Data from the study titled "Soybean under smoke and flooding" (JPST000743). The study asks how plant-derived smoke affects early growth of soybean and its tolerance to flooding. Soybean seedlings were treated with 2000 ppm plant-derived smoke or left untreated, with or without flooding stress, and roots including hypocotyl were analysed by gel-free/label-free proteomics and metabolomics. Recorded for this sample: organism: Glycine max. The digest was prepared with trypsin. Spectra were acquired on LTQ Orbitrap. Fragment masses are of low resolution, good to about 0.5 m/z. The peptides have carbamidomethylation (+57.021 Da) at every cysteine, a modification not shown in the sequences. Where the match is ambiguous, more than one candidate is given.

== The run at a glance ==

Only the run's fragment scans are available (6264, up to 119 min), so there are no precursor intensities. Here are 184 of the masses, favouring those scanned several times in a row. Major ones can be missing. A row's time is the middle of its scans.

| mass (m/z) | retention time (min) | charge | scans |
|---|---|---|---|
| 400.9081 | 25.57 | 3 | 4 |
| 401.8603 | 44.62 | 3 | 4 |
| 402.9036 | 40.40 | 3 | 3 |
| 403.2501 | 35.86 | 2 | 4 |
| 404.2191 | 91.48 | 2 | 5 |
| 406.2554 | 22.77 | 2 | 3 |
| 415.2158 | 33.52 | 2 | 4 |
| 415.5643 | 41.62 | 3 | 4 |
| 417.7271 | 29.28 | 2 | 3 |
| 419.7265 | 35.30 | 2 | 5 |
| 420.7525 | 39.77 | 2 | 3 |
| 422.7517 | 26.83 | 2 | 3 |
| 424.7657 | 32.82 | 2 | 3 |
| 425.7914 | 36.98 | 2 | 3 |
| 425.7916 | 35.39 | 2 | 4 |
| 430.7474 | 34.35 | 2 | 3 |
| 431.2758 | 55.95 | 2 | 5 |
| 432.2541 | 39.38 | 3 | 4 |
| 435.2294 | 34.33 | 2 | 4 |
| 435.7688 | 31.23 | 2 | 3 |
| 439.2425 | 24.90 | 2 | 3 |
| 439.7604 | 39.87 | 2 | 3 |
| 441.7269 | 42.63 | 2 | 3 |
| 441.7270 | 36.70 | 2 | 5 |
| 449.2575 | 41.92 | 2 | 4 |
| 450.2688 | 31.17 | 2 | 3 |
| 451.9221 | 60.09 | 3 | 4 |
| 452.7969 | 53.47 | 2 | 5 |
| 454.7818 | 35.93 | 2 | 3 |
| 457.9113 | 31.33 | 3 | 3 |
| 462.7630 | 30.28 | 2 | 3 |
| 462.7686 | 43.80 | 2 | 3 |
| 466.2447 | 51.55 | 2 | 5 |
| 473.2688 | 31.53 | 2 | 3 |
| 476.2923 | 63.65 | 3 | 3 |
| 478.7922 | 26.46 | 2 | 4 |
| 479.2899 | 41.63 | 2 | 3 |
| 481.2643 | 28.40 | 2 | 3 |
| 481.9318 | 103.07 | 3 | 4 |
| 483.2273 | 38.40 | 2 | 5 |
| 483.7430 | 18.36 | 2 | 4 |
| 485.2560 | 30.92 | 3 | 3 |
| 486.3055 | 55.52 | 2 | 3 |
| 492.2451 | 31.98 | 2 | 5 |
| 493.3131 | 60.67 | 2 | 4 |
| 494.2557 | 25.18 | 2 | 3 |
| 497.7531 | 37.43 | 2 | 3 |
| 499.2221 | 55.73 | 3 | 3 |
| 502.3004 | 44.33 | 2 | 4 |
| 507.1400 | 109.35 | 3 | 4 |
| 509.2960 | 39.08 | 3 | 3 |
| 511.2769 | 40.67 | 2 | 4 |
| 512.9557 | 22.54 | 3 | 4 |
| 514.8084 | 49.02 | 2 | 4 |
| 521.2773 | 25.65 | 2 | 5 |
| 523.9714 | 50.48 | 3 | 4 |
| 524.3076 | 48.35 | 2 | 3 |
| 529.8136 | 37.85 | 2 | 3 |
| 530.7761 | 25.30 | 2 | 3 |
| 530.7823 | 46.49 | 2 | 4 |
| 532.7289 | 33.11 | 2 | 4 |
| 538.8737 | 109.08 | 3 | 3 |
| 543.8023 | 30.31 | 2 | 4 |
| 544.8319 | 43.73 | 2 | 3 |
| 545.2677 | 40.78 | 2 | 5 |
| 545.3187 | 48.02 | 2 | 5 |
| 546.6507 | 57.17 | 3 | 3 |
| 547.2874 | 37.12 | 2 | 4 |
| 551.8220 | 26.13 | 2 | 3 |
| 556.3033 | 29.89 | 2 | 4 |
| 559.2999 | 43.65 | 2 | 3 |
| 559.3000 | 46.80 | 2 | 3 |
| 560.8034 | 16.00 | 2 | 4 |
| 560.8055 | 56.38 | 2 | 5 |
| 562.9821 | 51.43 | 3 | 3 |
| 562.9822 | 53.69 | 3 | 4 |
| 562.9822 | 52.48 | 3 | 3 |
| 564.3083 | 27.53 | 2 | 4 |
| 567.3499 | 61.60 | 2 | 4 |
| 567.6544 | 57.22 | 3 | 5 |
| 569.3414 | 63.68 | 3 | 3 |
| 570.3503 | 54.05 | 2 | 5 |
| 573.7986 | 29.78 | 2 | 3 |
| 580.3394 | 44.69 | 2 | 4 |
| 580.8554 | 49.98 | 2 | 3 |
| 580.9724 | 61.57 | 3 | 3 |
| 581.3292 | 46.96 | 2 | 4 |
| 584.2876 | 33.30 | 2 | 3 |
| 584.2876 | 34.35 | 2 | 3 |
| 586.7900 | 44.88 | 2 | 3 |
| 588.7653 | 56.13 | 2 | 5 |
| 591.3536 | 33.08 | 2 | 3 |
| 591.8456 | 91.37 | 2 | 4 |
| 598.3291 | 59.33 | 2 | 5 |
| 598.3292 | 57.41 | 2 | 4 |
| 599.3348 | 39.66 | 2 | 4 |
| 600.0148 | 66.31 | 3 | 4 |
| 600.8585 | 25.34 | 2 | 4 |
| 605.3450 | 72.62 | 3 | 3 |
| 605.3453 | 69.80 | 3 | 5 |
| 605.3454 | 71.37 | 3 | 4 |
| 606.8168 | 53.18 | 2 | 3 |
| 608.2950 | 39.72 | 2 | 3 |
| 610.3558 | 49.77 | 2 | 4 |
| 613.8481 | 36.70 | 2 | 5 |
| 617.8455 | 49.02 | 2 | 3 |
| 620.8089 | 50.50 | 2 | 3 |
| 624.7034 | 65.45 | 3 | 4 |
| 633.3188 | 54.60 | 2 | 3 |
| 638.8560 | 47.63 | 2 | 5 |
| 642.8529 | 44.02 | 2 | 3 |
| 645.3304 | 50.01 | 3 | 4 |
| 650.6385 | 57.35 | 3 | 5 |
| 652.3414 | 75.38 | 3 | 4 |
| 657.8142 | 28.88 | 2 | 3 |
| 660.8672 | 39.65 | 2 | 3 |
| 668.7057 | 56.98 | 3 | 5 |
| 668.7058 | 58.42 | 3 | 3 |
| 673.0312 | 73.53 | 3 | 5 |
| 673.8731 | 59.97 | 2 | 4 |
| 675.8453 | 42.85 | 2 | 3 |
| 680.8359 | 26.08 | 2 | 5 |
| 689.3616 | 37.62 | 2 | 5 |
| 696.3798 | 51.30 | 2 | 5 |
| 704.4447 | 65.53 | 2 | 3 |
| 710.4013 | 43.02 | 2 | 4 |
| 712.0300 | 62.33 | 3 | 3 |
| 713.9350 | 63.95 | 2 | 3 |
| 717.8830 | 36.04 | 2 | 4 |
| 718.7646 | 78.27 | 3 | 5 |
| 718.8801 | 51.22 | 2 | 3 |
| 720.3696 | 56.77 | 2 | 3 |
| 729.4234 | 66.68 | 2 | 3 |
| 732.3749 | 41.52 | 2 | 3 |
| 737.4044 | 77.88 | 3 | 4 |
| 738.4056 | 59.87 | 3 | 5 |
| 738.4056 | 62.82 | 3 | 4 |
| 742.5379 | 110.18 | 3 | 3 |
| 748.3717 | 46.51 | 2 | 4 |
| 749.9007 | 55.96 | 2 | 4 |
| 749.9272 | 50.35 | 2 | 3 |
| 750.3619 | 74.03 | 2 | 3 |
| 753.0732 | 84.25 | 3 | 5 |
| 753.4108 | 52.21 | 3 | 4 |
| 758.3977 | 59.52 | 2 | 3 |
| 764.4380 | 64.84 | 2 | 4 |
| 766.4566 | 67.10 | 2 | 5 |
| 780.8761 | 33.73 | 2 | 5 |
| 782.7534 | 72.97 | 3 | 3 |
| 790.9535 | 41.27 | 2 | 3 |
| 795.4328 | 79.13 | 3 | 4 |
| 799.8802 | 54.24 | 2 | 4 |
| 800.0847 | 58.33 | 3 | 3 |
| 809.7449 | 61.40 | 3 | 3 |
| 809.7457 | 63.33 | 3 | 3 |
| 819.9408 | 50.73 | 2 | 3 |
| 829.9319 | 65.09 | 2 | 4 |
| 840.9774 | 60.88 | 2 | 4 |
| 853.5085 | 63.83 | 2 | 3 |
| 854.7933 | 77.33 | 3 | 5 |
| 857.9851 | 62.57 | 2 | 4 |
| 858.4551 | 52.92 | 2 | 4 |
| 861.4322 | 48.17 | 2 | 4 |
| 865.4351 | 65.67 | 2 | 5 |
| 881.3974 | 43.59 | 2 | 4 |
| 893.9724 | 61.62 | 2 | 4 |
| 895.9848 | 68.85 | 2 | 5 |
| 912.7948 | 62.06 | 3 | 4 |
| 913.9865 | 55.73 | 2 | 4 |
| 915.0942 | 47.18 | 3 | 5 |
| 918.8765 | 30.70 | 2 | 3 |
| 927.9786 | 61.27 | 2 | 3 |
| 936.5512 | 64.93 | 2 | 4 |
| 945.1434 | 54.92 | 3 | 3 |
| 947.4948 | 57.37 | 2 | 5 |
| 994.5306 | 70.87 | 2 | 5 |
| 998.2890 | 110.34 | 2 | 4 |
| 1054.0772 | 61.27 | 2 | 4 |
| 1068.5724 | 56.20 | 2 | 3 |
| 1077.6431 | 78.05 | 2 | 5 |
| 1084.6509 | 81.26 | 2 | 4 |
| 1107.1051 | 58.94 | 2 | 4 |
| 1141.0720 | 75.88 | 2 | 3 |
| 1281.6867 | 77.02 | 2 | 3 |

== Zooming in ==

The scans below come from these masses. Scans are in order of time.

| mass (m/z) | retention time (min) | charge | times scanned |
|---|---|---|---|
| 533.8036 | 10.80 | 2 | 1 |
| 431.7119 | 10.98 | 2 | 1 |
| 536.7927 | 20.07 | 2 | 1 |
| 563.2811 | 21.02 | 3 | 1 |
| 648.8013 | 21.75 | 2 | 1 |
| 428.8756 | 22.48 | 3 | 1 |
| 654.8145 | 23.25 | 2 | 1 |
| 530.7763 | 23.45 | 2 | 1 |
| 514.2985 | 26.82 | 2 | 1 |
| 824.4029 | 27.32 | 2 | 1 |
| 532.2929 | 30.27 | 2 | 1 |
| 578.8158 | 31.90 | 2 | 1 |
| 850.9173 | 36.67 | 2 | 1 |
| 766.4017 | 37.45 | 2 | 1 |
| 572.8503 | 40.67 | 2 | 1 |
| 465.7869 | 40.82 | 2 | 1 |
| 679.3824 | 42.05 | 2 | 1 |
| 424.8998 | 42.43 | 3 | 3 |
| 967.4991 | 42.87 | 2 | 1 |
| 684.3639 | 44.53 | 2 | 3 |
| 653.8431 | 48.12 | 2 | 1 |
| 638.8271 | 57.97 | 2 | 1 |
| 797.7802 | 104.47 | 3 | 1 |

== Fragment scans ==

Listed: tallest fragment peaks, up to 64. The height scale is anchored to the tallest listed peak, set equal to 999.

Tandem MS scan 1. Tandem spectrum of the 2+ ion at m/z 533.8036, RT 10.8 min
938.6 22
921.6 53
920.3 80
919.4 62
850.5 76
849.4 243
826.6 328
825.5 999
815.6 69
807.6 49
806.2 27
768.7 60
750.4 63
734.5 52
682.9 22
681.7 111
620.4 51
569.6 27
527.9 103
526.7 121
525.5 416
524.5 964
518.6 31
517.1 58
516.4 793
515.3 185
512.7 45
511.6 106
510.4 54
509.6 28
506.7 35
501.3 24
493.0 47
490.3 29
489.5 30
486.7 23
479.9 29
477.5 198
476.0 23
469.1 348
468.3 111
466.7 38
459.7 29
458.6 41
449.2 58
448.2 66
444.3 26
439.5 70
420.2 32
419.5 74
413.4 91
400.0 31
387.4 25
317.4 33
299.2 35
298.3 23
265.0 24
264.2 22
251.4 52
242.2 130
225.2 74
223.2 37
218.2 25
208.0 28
Peptide call: IQGSHNIVAK (prob. 99%)
Peak annotations: 218.2 y2; 225.2 b2-NH3; 242.2 b2; 317.4 y3; 413.4 y8^2+ or y4-NH3; 468.3 y9-H2O^2+; 477.5 y9^2+; 524.5 prec-H2O^2+; 620.4 b6-NH3; 681.7 y6; 682.9 y6 M+1; 807.6 y8-H2O; 825.5 y8; 826.6 y8 M+1; 849.4 b8; 850.5 b8 M+1; 920.3 b9

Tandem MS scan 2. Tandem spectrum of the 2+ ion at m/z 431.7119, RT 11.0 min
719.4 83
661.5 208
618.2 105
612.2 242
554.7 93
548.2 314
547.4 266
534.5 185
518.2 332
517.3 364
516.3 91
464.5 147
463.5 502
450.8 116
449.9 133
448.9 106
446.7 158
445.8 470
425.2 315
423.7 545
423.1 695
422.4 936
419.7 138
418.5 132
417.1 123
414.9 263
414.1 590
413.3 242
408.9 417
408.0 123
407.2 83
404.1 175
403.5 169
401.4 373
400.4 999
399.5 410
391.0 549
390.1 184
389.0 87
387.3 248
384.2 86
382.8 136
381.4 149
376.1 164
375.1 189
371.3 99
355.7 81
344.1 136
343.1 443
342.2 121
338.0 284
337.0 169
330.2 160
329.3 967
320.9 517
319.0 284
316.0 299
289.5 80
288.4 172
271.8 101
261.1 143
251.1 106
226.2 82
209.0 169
Peptide call: SGGNFAPGR (prob. 95%)
Peak annotations: 329.3 y3; 400.4 y4; 401.4 y4 M+1; 423.1 prec-H2O^2+; 463.5 b5; 464.5 b5 M+1; 516.3 b6-H2O; 547.4 y5; 661.5 y6

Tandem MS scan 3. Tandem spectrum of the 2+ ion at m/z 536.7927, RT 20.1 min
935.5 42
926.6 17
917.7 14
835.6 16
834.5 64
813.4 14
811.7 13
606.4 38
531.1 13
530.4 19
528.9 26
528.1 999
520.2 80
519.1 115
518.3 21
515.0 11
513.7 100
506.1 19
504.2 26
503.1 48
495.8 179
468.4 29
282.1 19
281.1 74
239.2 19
Peptide call: HTFEQAVIK (prob. 99%)
Peak annotations: 468.4 y8^2+; 528.1 prec-H2O^2+; 813.4 b7; 834.5 y7; 835.6 y7 M+1; 935.5 y8

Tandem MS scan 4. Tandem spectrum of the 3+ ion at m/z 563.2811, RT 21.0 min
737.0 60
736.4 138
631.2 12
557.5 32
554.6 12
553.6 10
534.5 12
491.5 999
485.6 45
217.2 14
Peptide call: TDPNSEKPGEVYVPR (prob. 60%) / something unlisted (prob. 40%)
Peak annotations: 217.2 b2; 491.5 y13^3+; 557.5 prec-H2O^3+; 736.4 y13^2+

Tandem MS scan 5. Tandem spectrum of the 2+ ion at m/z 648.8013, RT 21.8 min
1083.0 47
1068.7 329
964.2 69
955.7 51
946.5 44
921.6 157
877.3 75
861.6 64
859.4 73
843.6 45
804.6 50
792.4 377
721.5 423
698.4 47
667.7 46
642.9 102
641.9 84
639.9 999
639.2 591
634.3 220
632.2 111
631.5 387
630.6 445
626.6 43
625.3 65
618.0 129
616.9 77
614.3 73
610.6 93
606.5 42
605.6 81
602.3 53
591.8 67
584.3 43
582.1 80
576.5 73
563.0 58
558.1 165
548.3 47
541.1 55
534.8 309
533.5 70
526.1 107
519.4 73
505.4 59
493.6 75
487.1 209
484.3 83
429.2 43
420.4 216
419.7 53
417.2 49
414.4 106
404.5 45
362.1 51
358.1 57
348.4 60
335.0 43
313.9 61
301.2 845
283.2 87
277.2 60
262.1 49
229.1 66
Peptide call: EVFEASDVSGEK (prob. 99%)
Peak annotations: 348.4 a3; 420.4 y4; 505.4 b4; 519.4 y5; 526.1 y10-H2O^2+; 534.8 y10^2+; 548.3 a5; 576.5 b5; 634.3 y6; 639.9 prec-H2O^2+; 721.5 y7; 792.4 y8; 859.4 b8-H2O; 921.6 y9; 946.5 b9-H2O; 1068.7 y10

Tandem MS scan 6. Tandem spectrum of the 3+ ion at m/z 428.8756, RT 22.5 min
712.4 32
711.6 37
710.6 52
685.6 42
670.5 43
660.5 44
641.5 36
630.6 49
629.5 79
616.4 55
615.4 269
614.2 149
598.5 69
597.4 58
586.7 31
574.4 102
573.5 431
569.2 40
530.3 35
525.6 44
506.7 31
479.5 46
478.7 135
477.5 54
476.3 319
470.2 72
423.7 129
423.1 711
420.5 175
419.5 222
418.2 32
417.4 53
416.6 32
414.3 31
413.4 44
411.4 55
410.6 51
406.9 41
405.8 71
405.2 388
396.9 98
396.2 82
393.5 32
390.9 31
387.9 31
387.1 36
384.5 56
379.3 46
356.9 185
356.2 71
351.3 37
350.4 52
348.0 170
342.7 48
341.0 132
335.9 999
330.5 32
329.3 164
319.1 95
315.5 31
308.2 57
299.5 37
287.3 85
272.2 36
Peptide call: FSHQN[Deamidated]PPFGPR (prob. 50%) / FSHQ[Deamidated]NPPFGPR (prob. 45%)
The fragments leave the site open.
Peak annotations under the best match: 272.2 y2; 287.3 y5^2+; 329.3 y3; 335.9 y6^2+; 348.0 b6-H2O^2+; 356.9 b6^2+; 405.2 b7^2+; 423.1 prec-H2O^3+; 476.3 y4; 478.7 b8^2+; 573.5 y5; 574.4 y5 M+1; 615.4 b5; 616.4 b5 M+1; 670.5 y6

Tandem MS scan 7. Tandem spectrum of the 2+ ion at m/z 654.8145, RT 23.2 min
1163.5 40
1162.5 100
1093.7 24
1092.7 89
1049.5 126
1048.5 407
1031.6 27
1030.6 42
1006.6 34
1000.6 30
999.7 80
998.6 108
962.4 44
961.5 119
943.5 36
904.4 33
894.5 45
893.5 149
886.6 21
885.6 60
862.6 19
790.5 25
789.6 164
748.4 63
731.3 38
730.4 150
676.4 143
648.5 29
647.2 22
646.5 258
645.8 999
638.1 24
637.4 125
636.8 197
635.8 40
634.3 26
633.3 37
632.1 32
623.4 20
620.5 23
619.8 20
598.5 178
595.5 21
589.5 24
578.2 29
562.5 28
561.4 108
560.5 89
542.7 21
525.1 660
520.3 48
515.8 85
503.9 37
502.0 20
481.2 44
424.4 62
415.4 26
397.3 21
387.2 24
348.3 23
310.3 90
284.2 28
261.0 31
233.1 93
Peptide call: LFSGDIDHNYK (prob. 99%)
Peak annotations: 233.1 a2; 310.3 y2; 348.3 b3; 387.2 b4-H2O; 424.4 y3; 520.3 b5; 525.1 y9^2+; 561.4 y4; 562.5 y4 M+1; 598.5 y10^2+; 633.3 b6; 645.8 prec-H2O^2+; 676.4 y5; 730.4 b7-H2O; 731.3 b7-H2O M+1; 748.4 b7; 789.6 y6; 790.5 y6 M+1; 885.6 b8; 904.4 y7; 943.5 y8-H2O; 961.5 y8; 962.4 y8 M+1; 1030.6 y9-H2O; 1048.5 y9; 1049.5 y9 M+1; 1162.5 b10; 1163.5 b10 M+1

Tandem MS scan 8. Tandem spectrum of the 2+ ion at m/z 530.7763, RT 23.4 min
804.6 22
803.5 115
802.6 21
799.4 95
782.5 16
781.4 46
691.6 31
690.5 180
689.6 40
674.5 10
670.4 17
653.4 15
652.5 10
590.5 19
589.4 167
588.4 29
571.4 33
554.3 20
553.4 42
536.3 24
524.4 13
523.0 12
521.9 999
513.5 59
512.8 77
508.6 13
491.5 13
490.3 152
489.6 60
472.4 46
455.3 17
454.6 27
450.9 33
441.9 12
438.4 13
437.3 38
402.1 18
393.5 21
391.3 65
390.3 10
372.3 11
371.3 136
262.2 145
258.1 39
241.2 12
Peptide call: CPLTVVQ[Deamidated]SR (prob. 99%)
Peak annotations: 258.1 b2; 262.2 y2; 371.3 b3; 372.3 b3 M+1; 391.3 y3; 450.9 y8^2+; 490.3 y4; 491.5 y4 M+1; 521.9 prec-H2O^2+; 553.4 b5-H2O; 554.3 b5-H2O M+1; 589.4 y5; 590.5 y5 M+1; 690.5 y6; 691.6 y6 M+1; 781.4 b7-H2O; 799.4 b7; 803.5 y7; 804.6 y7 M+1

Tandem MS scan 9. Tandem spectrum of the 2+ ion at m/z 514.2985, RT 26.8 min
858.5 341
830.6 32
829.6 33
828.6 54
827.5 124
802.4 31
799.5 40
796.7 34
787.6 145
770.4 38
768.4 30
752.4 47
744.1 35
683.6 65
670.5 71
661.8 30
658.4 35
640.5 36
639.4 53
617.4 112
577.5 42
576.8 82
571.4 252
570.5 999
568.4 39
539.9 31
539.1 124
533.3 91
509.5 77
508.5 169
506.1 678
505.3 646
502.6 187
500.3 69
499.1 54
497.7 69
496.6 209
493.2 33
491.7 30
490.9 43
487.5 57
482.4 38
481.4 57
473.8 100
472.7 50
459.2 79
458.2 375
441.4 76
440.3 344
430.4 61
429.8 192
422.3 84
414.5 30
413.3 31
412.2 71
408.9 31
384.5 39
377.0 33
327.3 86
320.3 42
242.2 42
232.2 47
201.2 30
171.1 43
Peptide call: LSGSIPAGIGR (prob. 95%)
Peak annotations: 201.2 b2; 232.2 y2; 327.3 b4-H2O or y3-H2O; 440.3 b5-H2O; 441.4 b5-H2O M+1; 458.2 b5; 459.2 b5 M+1; 505.3 prec-H2O^2+; 570.5 y6; 571.4 y6 M+1; 752.4 y8-H2O; 770.4 y8; 796.7 b9; 827.5 y9; 828.6 y9 M+1

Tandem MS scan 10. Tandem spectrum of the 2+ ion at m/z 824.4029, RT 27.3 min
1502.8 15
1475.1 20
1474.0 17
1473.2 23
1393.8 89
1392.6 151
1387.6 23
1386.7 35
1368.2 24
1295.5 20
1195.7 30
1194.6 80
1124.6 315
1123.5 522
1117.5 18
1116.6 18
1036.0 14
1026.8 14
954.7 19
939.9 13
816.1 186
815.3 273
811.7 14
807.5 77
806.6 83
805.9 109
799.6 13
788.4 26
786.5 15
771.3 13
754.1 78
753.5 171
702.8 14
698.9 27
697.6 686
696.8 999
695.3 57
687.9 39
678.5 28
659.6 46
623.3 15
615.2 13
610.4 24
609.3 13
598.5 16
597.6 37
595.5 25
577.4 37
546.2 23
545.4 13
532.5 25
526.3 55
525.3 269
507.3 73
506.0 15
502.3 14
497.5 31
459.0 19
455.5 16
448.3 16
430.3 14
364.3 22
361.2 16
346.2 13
Peptide call: AALPTAPSDEYGNVSR (prob. 99%)
Peak annotations: 361.2 y3; 497.5 a6; 507.3 b6-H2O; 525.3 b6; 526.3 b6 M+1; 532.5 y5; 678.5 y6-NH3; 687.9 y13-H2O^2+; 695.3 y6; 696.8 y13^2+; 753.5 y14^2+; 806.6 b9-H2O or y7-H2O; 815.3 prec-H2O^2+; 1116.6 b11; 1123.5 y10; 1124.6 y10 M+1; 1194.6 y11; 1195.7 y11 M+1; 1386.7 b14; 1387.6 b14 M+1; 1392.6 y13; 1393.8 y13 M+1

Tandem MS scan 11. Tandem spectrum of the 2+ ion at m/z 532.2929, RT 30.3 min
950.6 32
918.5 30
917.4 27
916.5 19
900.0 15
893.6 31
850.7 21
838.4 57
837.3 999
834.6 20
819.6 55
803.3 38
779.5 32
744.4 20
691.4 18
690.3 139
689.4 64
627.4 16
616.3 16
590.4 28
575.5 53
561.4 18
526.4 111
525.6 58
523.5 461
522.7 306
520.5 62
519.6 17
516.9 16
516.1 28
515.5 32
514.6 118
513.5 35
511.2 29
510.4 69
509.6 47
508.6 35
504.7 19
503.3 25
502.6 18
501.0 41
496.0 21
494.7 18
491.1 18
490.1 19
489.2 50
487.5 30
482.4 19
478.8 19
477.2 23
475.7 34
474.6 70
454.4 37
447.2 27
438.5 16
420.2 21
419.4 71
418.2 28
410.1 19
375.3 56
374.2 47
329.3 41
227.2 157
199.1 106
Peptide call: ILFDTVNNK (prob. 99%)
Peak annotations: 199.1 a2; 227.2 b2; 374.2 b3; 375.3 y3; 489.2 b4; 490.1 b4 M+1; 523.5 prec-H2O^2+; 590.4 b5; 689.4 b6; 690.3 y6; 691.4 y6 M+1; 837.3 y7; 838.4 y7 M+1; 917.4 b8; 950.6 y8

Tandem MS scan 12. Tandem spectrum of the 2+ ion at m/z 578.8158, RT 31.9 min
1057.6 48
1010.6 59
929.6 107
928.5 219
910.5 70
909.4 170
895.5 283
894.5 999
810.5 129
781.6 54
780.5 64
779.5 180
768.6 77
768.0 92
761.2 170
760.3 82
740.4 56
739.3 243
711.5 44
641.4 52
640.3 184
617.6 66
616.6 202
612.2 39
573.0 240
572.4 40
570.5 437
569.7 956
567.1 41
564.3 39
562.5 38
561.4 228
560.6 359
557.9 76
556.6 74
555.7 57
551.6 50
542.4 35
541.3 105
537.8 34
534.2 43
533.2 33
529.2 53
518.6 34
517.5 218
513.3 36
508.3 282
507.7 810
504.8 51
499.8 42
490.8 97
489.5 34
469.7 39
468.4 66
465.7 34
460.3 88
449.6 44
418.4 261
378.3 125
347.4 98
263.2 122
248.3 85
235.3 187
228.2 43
Peptide call: VYDYVVAVTK (prob. 99%)
Peak annotations: 235.3 a2; 248.3 y2; 263.2 b2; 347.4 y3; 378.3 b3; 418.4 y4; 513.3 a4; 517.5 y5; 518.6 y5 M+1; 541.3 b4; 542.4 b4 M+1; 569.7 prec-H2O^2+; 616.6 y6; 617.6 y6 M+1; 640.3 b5; 641.4 b5 M+1; 711.5 a6; 739.3 b6; 740.4 b6 M+1; 779.5 y7; 780.5 y7 M+1; 810.5 b7; 894.5 y8; 895.5 y8 M+1; 909.4 b8; 910.5 b8 M+1; 1010.6 b9; 1057.6 y9

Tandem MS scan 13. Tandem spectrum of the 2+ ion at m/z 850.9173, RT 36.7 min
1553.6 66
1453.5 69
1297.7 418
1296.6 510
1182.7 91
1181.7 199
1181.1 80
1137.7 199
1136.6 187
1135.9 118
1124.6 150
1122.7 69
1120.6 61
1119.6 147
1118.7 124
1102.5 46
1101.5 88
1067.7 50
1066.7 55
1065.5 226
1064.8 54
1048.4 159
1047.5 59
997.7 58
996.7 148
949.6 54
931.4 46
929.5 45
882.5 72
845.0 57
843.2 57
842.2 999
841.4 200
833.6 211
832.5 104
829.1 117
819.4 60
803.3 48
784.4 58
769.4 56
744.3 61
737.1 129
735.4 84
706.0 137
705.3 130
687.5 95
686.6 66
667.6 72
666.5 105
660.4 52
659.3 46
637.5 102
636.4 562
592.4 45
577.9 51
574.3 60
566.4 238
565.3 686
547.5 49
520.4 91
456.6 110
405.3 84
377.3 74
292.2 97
Peptide call: YGALN[Deamidated]GGANFVAPGYTK (prob. 99%)
Peak annotations: 292.2 b3; 377.3 a4; 405.3 b4; 520.4 b5; 565.3 y5; 566.4 y5 M+1; 636.4 y6; 637.5 y6 M+1; 687.5 b8-H2O; 705.3 b8; 735.4 y7; 769.4 y16^2+; 819.4 b9; 842.2 prec-H2O^2+; 882.5 y8; 996.7 y9; 997.7 y9 M+1; 1047.5 b11-H2O; 1065.5 b11; 1066.7 b11 M+1; 1119.6 b12-NH3; 1120.6 b12-NH3 M+1; 1124.6 y11; 1136.6 b12; 1181.7 y12; 1182.7 y12 M+1; 1296.6 y13; 1297.7 y13 M+1

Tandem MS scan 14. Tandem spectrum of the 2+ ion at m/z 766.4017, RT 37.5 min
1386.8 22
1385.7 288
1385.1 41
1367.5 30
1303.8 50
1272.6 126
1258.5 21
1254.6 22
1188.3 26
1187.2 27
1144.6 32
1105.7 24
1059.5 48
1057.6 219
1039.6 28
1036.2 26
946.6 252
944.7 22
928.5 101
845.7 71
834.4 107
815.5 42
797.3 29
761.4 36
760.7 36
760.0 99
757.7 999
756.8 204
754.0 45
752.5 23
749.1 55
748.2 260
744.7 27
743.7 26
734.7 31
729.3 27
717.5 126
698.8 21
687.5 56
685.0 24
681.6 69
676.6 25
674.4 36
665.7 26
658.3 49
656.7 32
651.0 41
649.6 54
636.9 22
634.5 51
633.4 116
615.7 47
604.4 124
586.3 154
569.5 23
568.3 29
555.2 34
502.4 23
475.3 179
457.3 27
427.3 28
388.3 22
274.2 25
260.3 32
Peptide call: DTQQLTQIESQLK (prob. 99%)
Peak annotations: 260.3 y2; 388.3 y3; 457.3 y4-H2O; 475.3 y4; 568.3 b5-H2O; 586.3 b5; 604.4 y5; 687.5 b6; 717.5 y6; 757.7 prec-H2O^2+; 815.5 b7; 928.5 b8; 946.6 y8; 1039.6 b9-H2O; 1057.6 b9; 1059.5 y9; 1144.6 b10; 1254.6 b11-H2O; 1272.6 b11; 1385.7 b12; 1386.8 b12 M+1

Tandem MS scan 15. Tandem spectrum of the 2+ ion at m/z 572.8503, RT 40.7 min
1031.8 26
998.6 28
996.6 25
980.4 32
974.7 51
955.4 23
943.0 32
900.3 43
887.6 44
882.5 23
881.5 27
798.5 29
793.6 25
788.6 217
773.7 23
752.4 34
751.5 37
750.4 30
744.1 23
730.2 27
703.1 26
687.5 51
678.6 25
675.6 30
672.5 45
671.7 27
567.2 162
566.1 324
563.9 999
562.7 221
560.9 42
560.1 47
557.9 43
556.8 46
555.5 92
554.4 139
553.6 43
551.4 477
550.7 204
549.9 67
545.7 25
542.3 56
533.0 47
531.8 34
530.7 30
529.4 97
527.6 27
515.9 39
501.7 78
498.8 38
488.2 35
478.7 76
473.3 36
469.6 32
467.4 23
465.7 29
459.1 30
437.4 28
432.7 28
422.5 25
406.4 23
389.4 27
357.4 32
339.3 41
Peptide call: IGSVTLTNVLK (prob. 99%)
Peak annotations: 339.3 b4-H2O; 357.4 b4; 473.3 y4; 554.4 b6-NH3; 563.9 prec-H2O^2+; 672.5 b7; 687.5 y6; 788.6 y7; 887.6 y8; 974.7 y9; 998.6 b10; 1031.8 y10

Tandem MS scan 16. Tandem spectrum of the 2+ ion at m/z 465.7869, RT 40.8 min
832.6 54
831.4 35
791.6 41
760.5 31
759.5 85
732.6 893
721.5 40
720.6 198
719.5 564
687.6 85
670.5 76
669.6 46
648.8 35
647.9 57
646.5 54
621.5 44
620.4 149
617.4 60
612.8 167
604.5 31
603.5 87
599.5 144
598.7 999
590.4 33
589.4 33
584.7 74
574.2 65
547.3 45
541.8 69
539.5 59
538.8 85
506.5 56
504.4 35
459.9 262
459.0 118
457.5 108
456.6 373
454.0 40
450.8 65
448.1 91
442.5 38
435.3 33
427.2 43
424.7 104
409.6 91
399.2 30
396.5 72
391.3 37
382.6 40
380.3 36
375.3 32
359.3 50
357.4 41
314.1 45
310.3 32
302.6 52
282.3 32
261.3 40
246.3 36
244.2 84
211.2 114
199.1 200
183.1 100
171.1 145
Peptide call: VVDIFIPK (prob. 99%)
Peak annotations: 171.1 a2; 199.1 b2; 244.2 y2; 314.1 b3; 357.4 y3; 427.2 b4; 456.6 prec-H2O^2+; 504.4 y4; 617.4 y5; 669.6 b6-H2O; 687.6 b6; 732.6 y6

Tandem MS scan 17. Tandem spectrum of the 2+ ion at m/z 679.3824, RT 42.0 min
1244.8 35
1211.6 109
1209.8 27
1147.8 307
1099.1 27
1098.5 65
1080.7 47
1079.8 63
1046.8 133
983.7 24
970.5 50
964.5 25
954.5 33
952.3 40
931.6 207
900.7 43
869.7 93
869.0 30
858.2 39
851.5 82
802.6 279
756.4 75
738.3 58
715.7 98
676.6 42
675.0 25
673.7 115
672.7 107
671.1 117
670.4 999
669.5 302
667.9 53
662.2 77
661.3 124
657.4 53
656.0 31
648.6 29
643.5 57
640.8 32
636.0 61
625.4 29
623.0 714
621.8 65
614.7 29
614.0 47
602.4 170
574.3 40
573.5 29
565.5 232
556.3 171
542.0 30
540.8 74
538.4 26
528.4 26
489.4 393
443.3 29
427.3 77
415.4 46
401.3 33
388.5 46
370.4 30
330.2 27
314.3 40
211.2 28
Peptide call: LPTDESLLTQIK (prob. 99%)
Peak annotations: 211.2 b2; 388.5 y3; 427.3 b4; 489.4 y4; 528.4 a5; 538.4 b5-H2O; 556.3 b5; 565.5 y10-H2O^2+; 602.4 y5; 623.0 y11^2+; 625.4 b6-H2O; 643.5 b6; 670.4 prec-H2O^2+; 715.7 y6; 738.3 b7-H2O; 756.4 b7; 802.6 y7; 851.5 b8-H2O; 869.7 b8; 931.6 y8; 970.5 b9; 1046.8 y9; 1098.5 b10; 1147.8 y10; 1211.6 b11; 1244.8 y11

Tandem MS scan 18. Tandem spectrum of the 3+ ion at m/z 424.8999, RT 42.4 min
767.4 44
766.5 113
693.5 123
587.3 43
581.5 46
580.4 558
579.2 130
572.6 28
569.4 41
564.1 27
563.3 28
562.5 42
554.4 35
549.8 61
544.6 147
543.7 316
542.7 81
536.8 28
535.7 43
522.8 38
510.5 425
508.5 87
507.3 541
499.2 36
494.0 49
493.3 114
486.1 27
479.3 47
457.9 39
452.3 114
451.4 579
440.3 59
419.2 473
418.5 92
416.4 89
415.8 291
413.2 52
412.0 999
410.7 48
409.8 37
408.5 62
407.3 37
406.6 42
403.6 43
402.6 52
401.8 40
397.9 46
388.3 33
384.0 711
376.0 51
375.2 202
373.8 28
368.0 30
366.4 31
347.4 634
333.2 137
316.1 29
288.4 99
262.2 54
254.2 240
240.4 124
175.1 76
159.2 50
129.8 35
Peptide call: PRPGVWEYLR (prob. 99%)
Peak annotations: 159.2 immonium W; 175.1 y1; 254.2 b2 or b5^2+; 288.4 y2; 333.2 b3-H2O; 347.4 b6^2+; 384.0 y5^2+; 412.0 b7^2+; 419.2 prec-H2O^3+; 451.4 y3; 452.3 y3 M+1; 493.3 b8^2+; 507.3 b5; 508.5 b5 M+1; 510.5 y8^2+; 549.8 b9^2+; 580.4 y4; 581.5 y4 M+1; 693.5 b6; 766.5 y5; 767.4 y5 M+1

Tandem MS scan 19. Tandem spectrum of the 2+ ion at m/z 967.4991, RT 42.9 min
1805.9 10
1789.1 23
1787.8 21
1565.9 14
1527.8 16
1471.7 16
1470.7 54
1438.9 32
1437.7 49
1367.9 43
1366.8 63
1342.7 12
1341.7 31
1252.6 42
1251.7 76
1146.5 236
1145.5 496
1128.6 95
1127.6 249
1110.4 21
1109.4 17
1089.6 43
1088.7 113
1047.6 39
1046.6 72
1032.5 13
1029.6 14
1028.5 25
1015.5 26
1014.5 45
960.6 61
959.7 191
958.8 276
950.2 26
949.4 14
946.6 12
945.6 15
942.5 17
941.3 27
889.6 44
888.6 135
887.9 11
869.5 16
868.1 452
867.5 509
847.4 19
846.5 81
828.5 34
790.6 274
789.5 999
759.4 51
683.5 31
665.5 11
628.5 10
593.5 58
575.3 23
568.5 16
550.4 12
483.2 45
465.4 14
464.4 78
Peptide call: LSPAQADYISVPVEGPYK (prob. 99%)
Peak annotations: 464.4 y4; 465.4 y4 M+1; 550.4 b6-H2O; 575.3 y5-H2O; 593.5 y5; 683.5 b7; 789.5 y7; 790.6 y7 M+1; 828.5 b8-H2O; 846.5 b8; 847.4 b8 M+1; 867.5 y16^2+; 888.6 y8; 889.6 y8 M+1; 958.8 prec-H2O^2+; 1028.5 b10-H2O; 1046.6 b10; 1047.6 b10 M+1; 1088.7 y10; 1089.6 y10 M+1; 1127.6 b11-H2O; 1128.6 b11-H2O M+1; 1145.5 b11; 1146.5 b11 M+1; 1251.7 y11; 1252.6 y11 M+1; 1341.7 b13; 1342.7 b13 M+1; 1366.8 y12; 1367.9 y12 M+1; 1437.7 y13; 1438.9 y13 M+1; 1470.7 b14; 1471.7 b14 M+1; 1787.8 b17

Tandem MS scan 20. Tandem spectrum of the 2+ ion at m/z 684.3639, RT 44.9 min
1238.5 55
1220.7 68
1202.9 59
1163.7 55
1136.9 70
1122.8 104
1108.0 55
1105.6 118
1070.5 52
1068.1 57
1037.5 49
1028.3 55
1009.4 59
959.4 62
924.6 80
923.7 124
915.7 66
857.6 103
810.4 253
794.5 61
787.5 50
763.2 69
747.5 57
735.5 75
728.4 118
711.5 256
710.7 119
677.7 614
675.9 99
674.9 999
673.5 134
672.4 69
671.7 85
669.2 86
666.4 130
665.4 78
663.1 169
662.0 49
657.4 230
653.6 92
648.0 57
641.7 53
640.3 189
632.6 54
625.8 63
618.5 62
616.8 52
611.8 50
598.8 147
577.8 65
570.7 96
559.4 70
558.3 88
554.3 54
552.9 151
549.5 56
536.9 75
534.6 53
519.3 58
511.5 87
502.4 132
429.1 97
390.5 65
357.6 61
Peptide call: SPLFIVAESYGGK (prob. 99%)
Peak annotations: 511.5 y5; 558.3 b5; 640.3 y6; 657.4 b6; 674.9 prec-H2O^2+; 711.5 y7; 728.4 b7; 810.4 y8; 857.6 b8; 923.7 y9; 924.6 y9 M+1; 1070.5 y10

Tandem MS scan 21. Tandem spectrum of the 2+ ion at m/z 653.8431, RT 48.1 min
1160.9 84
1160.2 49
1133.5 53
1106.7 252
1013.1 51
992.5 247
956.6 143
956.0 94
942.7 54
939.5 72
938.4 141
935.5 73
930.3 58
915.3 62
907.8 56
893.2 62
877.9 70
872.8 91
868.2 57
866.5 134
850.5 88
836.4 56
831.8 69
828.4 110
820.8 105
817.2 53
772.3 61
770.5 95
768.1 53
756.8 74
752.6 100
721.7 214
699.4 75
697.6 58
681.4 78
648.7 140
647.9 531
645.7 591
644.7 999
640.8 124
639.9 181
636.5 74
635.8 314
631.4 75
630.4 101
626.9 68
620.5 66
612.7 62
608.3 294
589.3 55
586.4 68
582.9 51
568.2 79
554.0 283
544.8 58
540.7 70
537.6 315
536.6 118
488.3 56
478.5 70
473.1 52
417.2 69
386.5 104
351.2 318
Peptide call: SLNGDVIAWGFK (prob. 99%)
Peak annotations: 351.2 y3; 537.6 y4; 554.0 y10^2+; 568.2 b6-H2O; 586.4 b6; 608.3 y5; 644.7 prec-H2O^2+; 681.4 b7-H2O; 699.4 b7; 721.7 y6; 752.6 b8-H2O; 770.5 b8; 935.5 y8; 938.4 b9-H2O; 956.6 b9; 992.5 y9; 1106.7 y10; 1160.9 b11

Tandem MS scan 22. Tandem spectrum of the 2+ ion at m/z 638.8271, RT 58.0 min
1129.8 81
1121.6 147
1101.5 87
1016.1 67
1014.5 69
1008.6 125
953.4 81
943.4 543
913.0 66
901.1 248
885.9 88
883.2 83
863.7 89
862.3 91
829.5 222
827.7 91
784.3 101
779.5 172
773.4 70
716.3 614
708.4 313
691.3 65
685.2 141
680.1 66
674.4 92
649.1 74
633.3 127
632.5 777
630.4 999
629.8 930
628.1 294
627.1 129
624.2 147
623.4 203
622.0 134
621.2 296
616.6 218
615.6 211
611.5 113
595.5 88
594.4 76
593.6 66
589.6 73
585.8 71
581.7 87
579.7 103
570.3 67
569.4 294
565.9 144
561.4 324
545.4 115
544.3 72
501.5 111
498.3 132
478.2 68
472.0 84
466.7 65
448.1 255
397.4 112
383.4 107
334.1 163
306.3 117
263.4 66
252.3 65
Peptide call: WFNLFATQLH (prob. 99%)
Peak annotations: 306.3 a2; 334.1 b2; 397.4 y3; 448.1 b3; 498.3 y4; 544.3 b4-NH3; 561.4 b4; 569.4 y5; 570.3 y5 M+1; 629.8 prec-H2O^2+; 691.3 b5-NH3; 708.4 b5; 716.3 y6; 779.5 b6; 829.5 y7; 862.3 b7-H2O; 943.4 y8; 1008.6 b8; 1121.6 b9

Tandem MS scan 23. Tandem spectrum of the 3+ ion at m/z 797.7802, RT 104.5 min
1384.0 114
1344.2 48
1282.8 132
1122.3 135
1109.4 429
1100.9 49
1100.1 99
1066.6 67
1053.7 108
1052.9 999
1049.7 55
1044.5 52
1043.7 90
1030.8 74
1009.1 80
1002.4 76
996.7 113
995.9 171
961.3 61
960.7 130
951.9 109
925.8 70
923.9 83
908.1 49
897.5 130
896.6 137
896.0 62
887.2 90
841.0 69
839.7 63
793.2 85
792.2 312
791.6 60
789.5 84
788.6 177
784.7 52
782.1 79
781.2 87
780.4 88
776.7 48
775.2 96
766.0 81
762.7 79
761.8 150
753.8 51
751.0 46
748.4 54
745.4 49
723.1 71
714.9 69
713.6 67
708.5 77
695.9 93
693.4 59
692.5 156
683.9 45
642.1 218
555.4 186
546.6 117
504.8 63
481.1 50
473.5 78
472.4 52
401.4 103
Peptide call: HIGMIAGGTGITPMLQVIEAILR (prob. 90%)
Peak annotations: 401.4 y3; 472.4 y4; 504.8 b11^2+; 546.6 b12-H2O^2+; 555.4 b12^2+; 642.1 y11^2+; 692.5 y12^2+; 792.2 prec-H2O^3+; 839.7 b17^2+; 887.2 b18-H2O^2+; 896.0 b18^2+; 960.7 b19^2+; 995.9 b20^2+; 1043.7 b21-H2O^2+; 1052.9 b21^2+; 1100.1 b22-H2O^2+; 1109.4 b22^2+; 1282.8 y11; 1384.0 y12

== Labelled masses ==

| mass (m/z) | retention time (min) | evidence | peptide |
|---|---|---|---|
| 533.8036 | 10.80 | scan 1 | IQGSHNIVAK |
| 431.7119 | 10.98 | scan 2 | SGGNFAPGR |
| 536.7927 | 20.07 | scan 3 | HTFEQAVIK |
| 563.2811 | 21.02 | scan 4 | TDPNSEKPGEVYVPR (uncertain) |
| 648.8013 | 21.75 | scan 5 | EVFEASDVSGEK |
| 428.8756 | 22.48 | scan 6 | FSHQN[Deamidated]PPFGPR (site uncertain) |
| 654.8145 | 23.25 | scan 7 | LFSGDIDHNYK |
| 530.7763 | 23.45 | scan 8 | CPLTVVQ[Deamidated]SR |
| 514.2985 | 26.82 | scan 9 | LSGSIPAGIGR |
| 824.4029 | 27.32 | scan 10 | AALPTAPSDEYGNVSR |
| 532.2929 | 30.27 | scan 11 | ILFDTVNNK |
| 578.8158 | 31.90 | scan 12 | VYDYVVAVTK |
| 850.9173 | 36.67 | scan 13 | YGALN[Deamidated]GGANFVAPGYTK |
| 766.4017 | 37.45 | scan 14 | DTQQLTQIESQLK |
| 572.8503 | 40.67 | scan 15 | IGSVTLTNVLK |
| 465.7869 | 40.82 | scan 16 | VVDIFIPK |
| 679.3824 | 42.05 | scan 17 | LPTDESLLTQIK |
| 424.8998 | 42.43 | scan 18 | PRPGVWEYLR |
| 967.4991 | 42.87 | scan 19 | LSPAQADYISVPVEGPYK |
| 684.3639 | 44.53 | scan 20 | SPLFIVAESYGGK |
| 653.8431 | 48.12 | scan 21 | SLNGDVIAWGFK |
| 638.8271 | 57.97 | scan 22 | WFNLFATQLH |
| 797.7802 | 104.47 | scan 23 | HIGMIAGGTGITPMLQVIEAILR |